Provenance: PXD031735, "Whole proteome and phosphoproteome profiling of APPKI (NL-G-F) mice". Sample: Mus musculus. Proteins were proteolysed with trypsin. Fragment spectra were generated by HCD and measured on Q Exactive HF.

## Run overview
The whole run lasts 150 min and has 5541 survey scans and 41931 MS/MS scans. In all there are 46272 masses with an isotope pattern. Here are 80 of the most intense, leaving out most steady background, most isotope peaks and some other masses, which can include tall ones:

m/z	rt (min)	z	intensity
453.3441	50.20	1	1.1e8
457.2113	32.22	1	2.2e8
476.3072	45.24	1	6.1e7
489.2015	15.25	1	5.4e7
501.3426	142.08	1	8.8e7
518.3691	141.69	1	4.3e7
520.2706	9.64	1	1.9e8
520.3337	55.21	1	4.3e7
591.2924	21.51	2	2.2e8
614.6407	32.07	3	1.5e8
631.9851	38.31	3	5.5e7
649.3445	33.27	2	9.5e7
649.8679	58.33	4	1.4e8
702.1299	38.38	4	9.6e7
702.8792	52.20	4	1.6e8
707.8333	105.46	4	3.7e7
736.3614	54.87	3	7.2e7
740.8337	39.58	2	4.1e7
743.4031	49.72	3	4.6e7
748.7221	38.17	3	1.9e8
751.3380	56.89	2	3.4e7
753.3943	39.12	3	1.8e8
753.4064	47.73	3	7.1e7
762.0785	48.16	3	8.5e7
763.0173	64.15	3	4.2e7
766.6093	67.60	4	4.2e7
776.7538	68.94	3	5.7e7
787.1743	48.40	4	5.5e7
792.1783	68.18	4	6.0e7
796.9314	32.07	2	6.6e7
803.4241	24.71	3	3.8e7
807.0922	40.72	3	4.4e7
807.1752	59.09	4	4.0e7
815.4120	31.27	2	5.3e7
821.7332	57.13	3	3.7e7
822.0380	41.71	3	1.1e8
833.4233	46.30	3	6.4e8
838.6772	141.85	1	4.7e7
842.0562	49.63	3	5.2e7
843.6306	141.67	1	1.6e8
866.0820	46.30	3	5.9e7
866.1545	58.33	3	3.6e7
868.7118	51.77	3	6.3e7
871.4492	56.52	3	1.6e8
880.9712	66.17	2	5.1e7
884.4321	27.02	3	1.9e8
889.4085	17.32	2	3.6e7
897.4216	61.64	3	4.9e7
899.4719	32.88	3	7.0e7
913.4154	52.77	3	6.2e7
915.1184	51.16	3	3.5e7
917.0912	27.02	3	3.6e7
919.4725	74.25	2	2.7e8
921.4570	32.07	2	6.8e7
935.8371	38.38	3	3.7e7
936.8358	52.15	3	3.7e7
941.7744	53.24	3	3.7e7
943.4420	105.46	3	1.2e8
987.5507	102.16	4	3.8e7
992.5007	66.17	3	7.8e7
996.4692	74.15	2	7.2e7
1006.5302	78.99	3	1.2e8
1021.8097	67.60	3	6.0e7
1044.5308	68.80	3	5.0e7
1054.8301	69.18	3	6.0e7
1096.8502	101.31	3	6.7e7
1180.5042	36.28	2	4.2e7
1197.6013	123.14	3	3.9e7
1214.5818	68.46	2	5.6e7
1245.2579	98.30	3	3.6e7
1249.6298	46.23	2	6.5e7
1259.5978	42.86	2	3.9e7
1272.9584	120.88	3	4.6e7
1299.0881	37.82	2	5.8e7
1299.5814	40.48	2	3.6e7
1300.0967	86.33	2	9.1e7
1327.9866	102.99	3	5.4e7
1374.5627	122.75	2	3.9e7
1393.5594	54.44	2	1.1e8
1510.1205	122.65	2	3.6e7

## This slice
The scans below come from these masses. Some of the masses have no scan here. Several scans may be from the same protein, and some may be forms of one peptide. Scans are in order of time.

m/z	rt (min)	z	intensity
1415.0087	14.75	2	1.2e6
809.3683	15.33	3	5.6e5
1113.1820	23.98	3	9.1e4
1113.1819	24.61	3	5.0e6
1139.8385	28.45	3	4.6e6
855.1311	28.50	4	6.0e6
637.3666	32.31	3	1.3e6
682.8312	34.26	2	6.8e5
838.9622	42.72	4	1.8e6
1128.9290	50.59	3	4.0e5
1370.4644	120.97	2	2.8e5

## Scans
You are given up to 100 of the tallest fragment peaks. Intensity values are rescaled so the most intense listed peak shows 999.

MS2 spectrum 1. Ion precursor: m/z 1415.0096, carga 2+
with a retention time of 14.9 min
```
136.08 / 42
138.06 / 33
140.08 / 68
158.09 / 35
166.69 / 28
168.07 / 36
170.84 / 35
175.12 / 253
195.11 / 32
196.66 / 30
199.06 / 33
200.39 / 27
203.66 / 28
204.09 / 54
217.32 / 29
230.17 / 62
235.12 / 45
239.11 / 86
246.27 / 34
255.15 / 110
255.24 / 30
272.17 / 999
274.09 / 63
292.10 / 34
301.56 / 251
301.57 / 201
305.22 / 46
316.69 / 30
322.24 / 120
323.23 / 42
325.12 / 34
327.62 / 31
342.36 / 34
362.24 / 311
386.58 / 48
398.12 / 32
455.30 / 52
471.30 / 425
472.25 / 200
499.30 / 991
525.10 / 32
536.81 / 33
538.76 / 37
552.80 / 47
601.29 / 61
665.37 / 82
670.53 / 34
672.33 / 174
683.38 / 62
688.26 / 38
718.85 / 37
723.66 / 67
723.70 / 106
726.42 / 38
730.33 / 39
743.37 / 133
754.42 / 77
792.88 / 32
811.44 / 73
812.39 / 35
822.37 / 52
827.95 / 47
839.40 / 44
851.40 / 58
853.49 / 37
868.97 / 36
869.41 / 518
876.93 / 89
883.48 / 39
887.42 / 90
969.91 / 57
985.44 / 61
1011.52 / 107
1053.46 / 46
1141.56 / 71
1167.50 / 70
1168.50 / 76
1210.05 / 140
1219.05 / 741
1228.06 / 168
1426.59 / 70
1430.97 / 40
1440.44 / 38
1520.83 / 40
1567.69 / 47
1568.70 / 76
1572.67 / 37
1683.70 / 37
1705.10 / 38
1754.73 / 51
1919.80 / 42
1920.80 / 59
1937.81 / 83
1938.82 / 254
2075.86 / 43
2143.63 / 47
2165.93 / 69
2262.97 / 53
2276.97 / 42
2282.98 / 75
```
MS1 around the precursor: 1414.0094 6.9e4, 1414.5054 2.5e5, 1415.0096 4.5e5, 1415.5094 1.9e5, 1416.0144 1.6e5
ID: unknown

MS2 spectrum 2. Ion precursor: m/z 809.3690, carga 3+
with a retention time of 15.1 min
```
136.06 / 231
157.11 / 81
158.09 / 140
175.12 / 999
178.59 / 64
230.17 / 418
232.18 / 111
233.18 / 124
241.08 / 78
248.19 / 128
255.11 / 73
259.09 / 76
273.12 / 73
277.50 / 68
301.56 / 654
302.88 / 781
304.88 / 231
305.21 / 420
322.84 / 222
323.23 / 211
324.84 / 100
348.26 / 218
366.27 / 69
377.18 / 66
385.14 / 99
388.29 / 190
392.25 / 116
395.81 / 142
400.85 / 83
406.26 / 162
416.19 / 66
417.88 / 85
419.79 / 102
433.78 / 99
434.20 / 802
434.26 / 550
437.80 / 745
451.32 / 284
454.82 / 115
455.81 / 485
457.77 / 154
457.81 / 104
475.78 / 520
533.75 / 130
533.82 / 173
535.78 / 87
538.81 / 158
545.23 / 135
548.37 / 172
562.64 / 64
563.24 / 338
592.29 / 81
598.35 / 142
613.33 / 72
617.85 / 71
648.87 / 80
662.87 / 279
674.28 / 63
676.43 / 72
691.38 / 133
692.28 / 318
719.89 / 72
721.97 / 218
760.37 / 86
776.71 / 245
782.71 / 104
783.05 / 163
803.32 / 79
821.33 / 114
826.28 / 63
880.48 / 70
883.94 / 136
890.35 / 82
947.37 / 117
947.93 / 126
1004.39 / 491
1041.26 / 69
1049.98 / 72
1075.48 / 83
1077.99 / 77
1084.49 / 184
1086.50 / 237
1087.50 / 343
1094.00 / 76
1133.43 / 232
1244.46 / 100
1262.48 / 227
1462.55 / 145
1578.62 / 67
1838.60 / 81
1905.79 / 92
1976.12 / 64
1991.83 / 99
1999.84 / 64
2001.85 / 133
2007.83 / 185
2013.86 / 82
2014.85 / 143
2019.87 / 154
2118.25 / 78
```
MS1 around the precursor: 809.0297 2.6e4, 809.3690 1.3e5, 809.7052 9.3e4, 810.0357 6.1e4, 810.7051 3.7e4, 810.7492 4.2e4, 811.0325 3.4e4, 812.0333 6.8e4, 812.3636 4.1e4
ID: [TMTpro]-EK[TMTpro]AEEEGGS[Phospho]EEEGSDR
Estimated probability: 99%
Fragment matches:
  157.11 y1-H2O+
  158.09 y1-NH3+
  175.12 y1+
  273.12 y2-NH3+
  305.21 intact tag
  377.18 y3+
  406.26 a1+
  416.19 y4-H2O+
  433.78 b2++
  434.20 y4+
  434.26 b1+
  533.82 b4++
  545.23 y5-H2O+
  563.24 y5+
  598.35 b5++
  662.87 b6++
  674.28 y6-H2O+
  691.38 b7++
  692.28 y6+
  719.89 b8++
  776.71 precursor-H3PO4+++
  803.32 y7-H2O+
  821.33 y7+
  890.35 y8-H3PO4+
  947.37 y9-H3PO4+
  947.93 y15-H3PO4++
  1004.39 y10-H3PO4+
  1133.43 y11-H3PO4+
  1262.48 y12-H3PO4+
  1462.55 y14-H3PO4+

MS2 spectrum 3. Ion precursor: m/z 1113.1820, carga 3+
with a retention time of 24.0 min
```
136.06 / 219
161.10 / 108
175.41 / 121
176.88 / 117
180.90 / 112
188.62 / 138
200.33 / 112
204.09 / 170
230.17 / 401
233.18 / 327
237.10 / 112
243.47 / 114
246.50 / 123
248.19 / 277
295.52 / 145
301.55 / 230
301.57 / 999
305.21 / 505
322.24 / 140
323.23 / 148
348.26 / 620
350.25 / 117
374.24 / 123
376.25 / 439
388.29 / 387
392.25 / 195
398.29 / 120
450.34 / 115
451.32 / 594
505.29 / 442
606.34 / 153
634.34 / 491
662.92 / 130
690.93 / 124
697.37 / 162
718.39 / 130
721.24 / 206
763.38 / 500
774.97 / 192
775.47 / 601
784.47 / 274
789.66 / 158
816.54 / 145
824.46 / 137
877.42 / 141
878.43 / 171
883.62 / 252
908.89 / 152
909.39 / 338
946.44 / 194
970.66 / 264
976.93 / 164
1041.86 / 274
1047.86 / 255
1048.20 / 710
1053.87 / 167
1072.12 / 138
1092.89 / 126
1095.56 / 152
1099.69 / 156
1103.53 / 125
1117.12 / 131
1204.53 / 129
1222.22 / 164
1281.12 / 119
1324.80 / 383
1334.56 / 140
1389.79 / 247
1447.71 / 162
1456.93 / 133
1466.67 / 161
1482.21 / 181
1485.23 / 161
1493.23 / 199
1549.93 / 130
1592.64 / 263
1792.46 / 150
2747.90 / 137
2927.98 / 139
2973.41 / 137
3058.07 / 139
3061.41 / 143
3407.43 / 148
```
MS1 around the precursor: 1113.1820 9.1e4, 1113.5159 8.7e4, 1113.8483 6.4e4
ID: [TMTpro]-AEEEGGS[Phospho]EEEGSDRS[Phospho]PQESK[TMTpro]K[TMTpro]
Estimated probability: 95%
Fragment matches:
  305.21 intact tag
  348.26 a1+
  376.25 b1+
  451.32 y1+
  505.29 b2+
  606.34 a3+
  634.34 b3+
  763.38 b4+
  775.47 y8-H3PO4++
  824.46 y8++
  877.42 b6+
  883.62 y2+
  946.44 b7-H3PO4+
  970.66 y3+
  1204.53 b9-H3PO4+
  1324.80 y6+
  1549.93 y8-H3PO4+
  1592.64 b13-H3PO4+

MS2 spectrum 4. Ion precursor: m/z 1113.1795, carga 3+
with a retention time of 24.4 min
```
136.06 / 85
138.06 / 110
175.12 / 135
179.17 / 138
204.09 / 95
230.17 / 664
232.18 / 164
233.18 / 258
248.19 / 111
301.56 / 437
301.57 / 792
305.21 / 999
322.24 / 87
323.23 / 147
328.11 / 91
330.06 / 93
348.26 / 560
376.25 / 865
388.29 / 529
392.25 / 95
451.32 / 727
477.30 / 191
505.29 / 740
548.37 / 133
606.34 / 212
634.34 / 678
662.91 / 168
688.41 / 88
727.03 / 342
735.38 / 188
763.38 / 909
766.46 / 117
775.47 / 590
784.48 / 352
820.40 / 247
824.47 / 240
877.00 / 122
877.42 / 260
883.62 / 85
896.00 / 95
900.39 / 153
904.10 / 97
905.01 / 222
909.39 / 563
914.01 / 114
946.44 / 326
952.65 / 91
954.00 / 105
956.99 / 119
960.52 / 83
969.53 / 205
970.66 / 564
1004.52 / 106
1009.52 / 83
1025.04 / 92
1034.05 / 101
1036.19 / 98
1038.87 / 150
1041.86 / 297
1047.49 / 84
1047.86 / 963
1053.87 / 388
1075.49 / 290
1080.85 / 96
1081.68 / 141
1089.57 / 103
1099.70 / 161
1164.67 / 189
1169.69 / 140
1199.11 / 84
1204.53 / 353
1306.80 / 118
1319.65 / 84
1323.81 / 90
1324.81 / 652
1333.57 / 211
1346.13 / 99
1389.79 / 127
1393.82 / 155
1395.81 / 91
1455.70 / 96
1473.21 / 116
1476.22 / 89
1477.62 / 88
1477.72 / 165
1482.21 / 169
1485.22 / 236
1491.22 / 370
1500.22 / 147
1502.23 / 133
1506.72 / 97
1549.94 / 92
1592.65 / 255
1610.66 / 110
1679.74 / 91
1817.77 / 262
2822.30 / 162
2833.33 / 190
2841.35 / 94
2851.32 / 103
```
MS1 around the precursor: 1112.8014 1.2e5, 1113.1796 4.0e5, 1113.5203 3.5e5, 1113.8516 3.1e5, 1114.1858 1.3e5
The same precursor as scan 3 and at about the same time. The peaks in common include scan 3's b2+, b3+, b4+, b6+, y1+, y2+, y3+ and y6+.
ID: [TMTpro]-AEEEGGS[Phospho]EEEGSDRS[Phospho]PQESK[TMTpro]K[TMTpro]
Estimated probability: 99%
Fragment matches:
  305.21 intact tag
  348.26 a1+
  376.25 b1+
  451.32 y1+
  477.30 a2+
  505.29 b2+
  606.34 a3+
  634.34 b3+
  662.91 y6++
  735.38 a4+
  763.38 b4+
  775.47 y8-H3PO4++
  820.40 b5+
  877.42 b6+
  883.62 y2+
  905.01 y11-H3PO4++
  946.44 b7-H3PO4+
  952.65 y3-H2O+
  954.00 y11++
  969.53 y12-H3PO4++
  970.66 y3+
  1009.52 y12-H2O++
  1034.05 y13-H3PO4++
  1075.49 b8-H3PO4+
  1081.68 y4-H2O+
  1099.70 y4+
  1204.53 b9-H3PO4+
  1306.80 y6-H2O+
  1324.81 y6+
  1333.57 b10-H3PO4+
  1393.82 y7-H3PO4+
  1477.62 b12-H3PO4+
  1549.94 y8-H3PO4+
  1592.65 b13-H3PO4+

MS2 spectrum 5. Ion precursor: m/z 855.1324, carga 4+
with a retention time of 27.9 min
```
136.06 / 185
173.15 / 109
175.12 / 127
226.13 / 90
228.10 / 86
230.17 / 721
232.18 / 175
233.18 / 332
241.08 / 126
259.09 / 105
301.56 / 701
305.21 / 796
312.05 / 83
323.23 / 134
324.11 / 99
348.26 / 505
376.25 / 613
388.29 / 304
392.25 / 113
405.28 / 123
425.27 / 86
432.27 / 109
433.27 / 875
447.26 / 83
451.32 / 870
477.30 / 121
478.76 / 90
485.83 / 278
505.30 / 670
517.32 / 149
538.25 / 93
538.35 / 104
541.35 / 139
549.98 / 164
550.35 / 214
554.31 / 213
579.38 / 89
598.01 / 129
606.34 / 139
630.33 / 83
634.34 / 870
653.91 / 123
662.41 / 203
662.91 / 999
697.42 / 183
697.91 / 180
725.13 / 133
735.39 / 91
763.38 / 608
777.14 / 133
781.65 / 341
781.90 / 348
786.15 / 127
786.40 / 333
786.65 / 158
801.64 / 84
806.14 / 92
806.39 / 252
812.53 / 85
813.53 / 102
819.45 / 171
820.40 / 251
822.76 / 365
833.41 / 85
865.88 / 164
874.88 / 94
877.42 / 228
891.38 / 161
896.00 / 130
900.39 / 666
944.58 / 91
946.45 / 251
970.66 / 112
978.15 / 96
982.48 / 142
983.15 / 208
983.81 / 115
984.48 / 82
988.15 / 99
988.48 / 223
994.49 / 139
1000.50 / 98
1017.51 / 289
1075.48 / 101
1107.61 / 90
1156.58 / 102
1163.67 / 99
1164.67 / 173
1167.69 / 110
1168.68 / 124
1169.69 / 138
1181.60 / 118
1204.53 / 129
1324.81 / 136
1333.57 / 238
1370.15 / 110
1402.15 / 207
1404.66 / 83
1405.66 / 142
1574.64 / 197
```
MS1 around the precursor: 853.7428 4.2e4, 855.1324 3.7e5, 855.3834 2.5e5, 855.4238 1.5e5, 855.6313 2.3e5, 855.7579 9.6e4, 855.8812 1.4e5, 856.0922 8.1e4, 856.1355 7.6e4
Against scan 3, the neutral mass is about 79.98 Da heavier. The peaks in common include scan 3's b1+, b2+, b3+, b4+, b6+, y1+, y3+ and y6+.
ID: [TMTpro]-AEEEGGS[Phospho]EEEGS[Phospho]DRS[Phospho]PQESK[TMTpro]K[TMTpro]
Estimated probability: 98%
Fragment matches:
  305.21 intact tag
  348.26 a1+
  376.25 b1+
  451.32 y1+
  477.30 a2+
  485.83 y3++
  505.30 b2+
  541.35 y4-H2O++
  549.98 y8+++
  550.35 y4++
  606.34 a3+
  634.34 b3+
  653.91 y6-H2O++
  662.91 y6++
  697.42 y7-H3PO4++
  735.39 a4+
  763.38 b4+
  820.40 b5+
  877.42 b6+
  946.45 b7-H3PO4+
  970.66 y3+
  1075.48 b8-H3PO4+
  1204.53 b9-H3PO4+
  1324.81 y6+
  1333.57 b10-H3PO4+

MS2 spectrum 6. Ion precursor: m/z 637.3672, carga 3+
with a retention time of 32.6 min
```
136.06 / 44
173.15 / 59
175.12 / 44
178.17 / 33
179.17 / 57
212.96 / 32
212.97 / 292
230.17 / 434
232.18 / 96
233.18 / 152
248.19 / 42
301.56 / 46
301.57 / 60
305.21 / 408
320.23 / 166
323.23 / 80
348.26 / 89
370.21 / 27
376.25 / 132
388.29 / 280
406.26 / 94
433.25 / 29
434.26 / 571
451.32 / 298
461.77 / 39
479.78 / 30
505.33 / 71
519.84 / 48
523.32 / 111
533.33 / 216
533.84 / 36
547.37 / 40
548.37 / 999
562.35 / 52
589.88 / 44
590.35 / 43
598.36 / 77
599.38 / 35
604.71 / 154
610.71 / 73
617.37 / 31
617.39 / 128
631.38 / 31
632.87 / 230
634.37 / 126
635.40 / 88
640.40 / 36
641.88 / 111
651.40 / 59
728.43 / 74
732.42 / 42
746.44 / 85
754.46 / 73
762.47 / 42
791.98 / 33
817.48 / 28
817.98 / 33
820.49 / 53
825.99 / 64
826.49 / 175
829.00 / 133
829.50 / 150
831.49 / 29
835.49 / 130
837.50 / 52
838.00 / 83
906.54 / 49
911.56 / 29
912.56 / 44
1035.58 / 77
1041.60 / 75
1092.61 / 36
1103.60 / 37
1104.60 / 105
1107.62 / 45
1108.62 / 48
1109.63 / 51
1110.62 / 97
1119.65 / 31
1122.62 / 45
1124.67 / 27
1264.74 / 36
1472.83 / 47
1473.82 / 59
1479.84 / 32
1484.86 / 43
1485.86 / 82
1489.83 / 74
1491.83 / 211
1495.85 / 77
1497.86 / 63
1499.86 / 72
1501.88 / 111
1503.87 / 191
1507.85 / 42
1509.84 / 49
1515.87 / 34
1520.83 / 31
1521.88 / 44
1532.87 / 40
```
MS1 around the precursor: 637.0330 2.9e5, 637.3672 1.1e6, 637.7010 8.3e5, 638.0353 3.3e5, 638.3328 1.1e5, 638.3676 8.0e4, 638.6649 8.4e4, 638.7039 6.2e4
ID: [TMTpro]-EVTK[TMTpro]ES[Phospho]PK[TMTpro]
Estimated probability: 99%
Fragment matches:
  305.21 intact tag
  406.26 a1+
  434.26 b1+
  451.32 y1+
  505.33 a2+
  533.33 b2+
  533.84 b4++
  548.37 y2+
  589.88 y5-H3PO4++
  598.36 b5++
  604.71 precursor-H3PO4+++
  617.39 y3-H3PO4+
  632.87 b6-H3PO4++
  634.37 b3+
  640.40 y6-H3PO4++
  746.44 y4-H3PO4+
  762.47 internal-VTK[TMTpro]E
  1264.74 b6-H3PO4+

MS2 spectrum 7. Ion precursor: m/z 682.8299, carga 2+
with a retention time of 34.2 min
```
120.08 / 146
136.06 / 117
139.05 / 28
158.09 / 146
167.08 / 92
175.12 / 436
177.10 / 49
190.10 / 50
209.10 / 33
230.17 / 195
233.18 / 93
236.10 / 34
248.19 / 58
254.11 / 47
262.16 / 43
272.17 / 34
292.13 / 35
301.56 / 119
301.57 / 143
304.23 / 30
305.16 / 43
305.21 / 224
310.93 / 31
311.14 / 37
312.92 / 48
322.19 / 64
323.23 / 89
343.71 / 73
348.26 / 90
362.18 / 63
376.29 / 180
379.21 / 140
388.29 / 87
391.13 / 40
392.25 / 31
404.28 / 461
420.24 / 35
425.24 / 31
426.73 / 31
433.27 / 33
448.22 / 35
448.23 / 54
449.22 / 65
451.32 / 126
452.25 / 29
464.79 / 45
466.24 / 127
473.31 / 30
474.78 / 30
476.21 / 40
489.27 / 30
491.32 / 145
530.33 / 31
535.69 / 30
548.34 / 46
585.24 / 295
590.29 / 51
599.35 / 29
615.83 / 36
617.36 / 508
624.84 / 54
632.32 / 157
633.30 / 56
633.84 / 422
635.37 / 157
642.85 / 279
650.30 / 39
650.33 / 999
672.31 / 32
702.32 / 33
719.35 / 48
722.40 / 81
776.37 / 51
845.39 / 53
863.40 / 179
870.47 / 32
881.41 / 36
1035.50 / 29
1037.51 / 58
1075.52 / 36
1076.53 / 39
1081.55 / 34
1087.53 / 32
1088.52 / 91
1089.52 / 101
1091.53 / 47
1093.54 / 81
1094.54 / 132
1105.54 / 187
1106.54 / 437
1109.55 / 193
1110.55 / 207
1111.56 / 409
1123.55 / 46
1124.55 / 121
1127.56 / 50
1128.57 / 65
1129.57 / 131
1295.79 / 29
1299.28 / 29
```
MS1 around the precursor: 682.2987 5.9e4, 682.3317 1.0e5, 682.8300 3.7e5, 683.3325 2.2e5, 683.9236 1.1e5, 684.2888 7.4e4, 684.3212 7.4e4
ID: [TMTpro]-VSGS[Phospho]PSSGFR
Estimated probability: 98%
Fragment matches:
  120.08 F immonium
  158.09 y1-NH3+
  175.12 y1+
  292.13 internal-SGF
  305.16 y2-NH3+
  305.21 intact tag
  322.19 y2+
  362.18 y3-NH3+
  376.29 a1+
  379.21 y3+
  404.28 b1+
  448.23 y4-H2O+
  449.22 y4-NH3+
  466.24 y4+
  473.31 b2-H2O+
  476.21 internal-PSSGF
  491.32 b2+
  530.33 b3-H2O+
  548.34 b3+
  617.36 b4-H3PO4+
  632.32 y6-H2O+
  633.30 y6-NH3+
  633.84 precursor-H3PO4++
  650.33 y6+
  719.35 y7-H3PO4+
  776.37 y8-H3PO4+
  863.40 y9-H3PO4+
  881.41 b6-H2O+

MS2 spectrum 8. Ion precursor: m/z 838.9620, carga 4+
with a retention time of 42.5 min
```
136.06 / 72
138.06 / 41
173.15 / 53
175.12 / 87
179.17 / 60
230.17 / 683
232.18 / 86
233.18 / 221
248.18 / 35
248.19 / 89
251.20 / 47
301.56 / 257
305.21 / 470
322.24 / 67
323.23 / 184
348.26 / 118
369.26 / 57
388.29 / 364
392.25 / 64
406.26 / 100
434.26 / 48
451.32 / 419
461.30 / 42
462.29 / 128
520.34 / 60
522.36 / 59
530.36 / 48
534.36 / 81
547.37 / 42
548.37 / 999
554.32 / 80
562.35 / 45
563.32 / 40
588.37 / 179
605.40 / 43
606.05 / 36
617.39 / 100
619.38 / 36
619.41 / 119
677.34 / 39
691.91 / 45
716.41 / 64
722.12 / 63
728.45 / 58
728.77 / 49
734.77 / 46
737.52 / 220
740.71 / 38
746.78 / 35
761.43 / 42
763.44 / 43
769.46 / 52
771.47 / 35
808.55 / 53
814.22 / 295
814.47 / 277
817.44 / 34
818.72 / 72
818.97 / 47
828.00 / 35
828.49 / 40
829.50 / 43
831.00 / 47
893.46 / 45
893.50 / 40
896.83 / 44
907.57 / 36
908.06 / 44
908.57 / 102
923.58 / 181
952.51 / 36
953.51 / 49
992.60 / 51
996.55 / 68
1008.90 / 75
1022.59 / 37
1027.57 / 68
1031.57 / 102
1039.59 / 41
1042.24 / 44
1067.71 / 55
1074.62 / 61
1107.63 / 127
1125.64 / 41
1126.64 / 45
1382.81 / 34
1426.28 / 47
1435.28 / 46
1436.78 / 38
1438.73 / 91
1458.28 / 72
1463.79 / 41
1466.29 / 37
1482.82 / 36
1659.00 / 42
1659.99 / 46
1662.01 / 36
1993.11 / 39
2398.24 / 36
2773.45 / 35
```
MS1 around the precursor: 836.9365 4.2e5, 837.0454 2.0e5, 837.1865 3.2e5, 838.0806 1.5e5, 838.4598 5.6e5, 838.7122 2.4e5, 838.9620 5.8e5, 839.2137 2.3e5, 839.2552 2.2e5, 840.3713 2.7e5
ID: [TMTpro]-K[TMTpro]ADSDS[Phospho]EDK[TMTpro]GEESK[TMTpro]PK[TMTpro] as its M+2 isotope
Estimated probability: 70%
Could also be: [TMTpro]-K[TMTpro]ADS[Phospho]DSEDK[TMTpro]GEESK[TMTpro]PK[TMTpro] as its M+2 isotope (prob. 25%)
Too few site-determining ions to place the modification firmly.
Fragment matches, assuming the first:
  305.21 intact tag
  369.26 b1++
  451.32 y1+
  462.29 b3++
  530.36 y2-H2O+
  534.36 y4++
  548.37 y2+
  554.32 b5-H2O++
  563.32 b5++
  617.39 internal-SK[TMTpro]P
  619.38 internal-K[TMTpro]GE
  691.91 y7++
  737.52 b1+
  808.55 b2+
  908.06 y8++
  908.57 y8++ isotope
  923.58 b3+
  992.60 b4-H2O+
  1067.71 y4+
  1107.63 b5-H2O+
  1125.64 b5+
  1126.64 b5+ isotope
  1382.81 y7+
  1438.73 b8-H3PO4+

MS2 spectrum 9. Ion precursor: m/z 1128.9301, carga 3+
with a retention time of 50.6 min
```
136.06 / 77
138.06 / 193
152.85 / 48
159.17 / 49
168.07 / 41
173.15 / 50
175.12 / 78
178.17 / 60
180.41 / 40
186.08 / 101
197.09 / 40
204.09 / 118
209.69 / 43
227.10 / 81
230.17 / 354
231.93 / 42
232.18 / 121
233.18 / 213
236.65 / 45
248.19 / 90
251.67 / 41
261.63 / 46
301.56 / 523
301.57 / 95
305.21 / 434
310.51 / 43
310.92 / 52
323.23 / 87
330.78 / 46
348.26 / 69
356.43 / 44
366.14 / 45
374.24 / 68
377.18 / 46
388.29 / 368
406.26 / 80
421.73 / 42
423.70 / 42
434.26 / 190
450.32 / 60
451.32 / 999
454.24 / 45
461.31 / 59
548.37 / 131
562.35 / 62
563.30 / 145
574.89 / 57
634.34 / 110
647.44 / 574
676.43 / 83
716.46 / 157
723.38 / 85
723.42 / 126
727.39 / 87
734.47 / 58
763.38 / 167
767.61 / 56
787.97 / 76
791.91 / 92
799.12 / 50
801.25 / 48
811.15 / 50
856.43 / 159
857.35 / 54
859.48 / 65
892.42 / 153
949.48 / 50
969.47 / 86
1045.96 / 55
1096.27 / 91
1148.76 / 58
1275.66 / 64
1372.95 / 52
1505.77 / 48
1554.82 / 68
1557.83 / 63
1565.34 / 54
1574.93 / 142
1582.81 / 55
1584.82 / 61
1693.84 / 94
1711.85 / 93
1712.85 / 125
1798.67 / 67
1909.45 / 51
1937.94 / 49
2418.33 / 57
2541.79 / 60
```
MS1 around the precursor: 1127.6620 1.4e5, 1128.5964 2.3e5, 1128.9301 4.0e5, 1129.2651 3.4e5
ID: [TMTpro]-EEAEEK[TMTpro]EEEPEAEK[TMTpro]S[Phospho]PVK[TMTpro] as its M+1 isotope
Estimated probability: 99%
Fragment matches:
  305.21 intact tag
  406.26 a1+
  434.26 b1+
  451.32 y1+
  563.30 b2+
  574.89 y5-H3PO4++
  634.34 b3+
  647.44 y3+
  716.46 y4-H3PO4+
  727.39 b7++
  763.38 b4+
  787.97 y9-H3PO4++
  791.91 b8++
  856.43 b9++
  859.48 internal-PEAEK[TMTpro]
  892.42 b5+
  969.47 b11++
  1148.76 y5-H3PO4+
  1554.82 a8+
  1574.93 y9-H3PO4+
  1582.81 b8+
  1693.84 b9-H2O+
  1711.85 b9+
  1712.85 b9+ isotope
  1937.94 b11+

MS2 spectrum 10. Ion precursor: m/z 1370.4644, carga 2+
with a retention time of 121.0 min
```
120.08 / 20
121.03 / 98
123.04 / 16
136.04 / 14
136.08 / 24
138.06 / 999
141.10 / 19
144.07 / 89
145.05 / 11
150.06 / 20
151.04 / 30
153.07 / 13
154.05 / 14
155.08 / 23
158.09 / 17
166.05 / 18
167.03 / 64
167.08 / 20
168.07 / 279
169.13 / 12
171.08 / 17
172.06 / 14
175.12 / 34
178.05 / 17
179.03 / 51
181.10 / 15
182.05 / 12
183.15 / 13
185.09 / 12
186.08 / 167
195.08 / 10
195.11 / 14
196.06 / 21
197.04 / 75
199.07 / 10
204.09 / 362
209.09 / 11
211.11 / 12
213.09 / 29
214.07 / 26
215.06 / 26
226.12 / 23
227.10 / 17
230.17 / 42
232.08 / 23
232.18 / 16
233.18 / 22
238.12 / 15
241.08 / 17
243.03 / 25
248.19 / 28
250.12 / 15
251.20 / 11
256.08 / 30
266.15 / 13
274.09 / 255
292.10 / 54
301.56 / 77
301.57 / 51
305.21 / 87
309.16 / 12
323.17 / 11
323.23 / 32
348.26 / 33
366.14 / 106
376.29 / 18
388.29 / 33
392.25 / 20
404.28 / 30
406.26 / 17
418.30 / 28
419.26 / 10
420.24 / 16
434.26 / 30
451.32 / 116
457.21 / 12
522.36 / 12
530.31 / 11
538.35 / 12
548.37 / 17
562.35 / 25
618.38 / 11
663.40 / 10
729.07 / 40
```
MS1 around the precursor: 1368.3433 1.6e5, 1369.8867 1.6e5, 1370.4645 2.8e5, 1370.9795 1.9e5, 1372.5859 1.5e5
ID: unknown

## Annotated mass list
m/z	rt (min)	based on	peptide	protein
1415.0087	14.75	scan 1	unknown	-
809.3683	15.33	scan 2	[TMTpro]-EK[TMTpro]AEEEGGS[Phospho]EEEGSDR	Nefm
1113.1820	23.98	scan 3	[TMTpro]-AEEEGGS[Phospho]EEEGSDRS[Phospho]PQESK[TMTpro]K[TMTpro]	Nefm
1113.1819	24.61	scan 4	[TMTpro]-AEEEGGS[Phospho]EEEGSDRS[Phospho]PQESK[TMTpro]K[TMTpro]	Nefm
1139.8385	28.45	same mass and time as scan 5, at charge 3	[TMTpro]-AEEEGGS[Phospho]EEEGS[Phospho]DRS[Phospho]PQESK[TMTpro]K[TMTpro]	Nefm
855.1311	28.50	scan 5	[TMTpro]-AEEEGGS[Phospho]EEEGS[Phospho]DRS[Phospho]PQESK[TMTpro]K[TMTpro]	Nefm
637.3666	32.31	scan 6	[TMTpro]-EVTK[TMTpro]ES[Phospho]PK[TMTpro]	Nefm
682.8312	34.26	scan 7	[TMTpro]-VSGS[Phospho]PSSGFR	Nefm
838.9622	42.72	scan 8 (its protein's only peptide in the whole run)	[TMTpro]-K[TMTpro]ADSDS[Phospho]EDK[TMTpro]GEESK[TMTpro]PK[TMTpro] as its M+2 isotope (site uncertain)	Cbx1 (rests on one peptide)
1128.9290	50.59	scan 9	[TMTpro]-EEAEEK[TMTpro]EEEPEAEK[TMTpro]S[Phospho]PVK[TMTpro] as its M+1 isotope	Nefm
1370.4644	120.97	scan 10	unknown	-

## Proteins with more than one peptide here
- Scans 2, 3, 4, 5, 6, 7 and 9: 5 peptides of Neurofilament medium polypeptide (Nefm, P08553). These scans cover residues 27-36, 488-505, 640-647 and 707-729 of its 848 residues.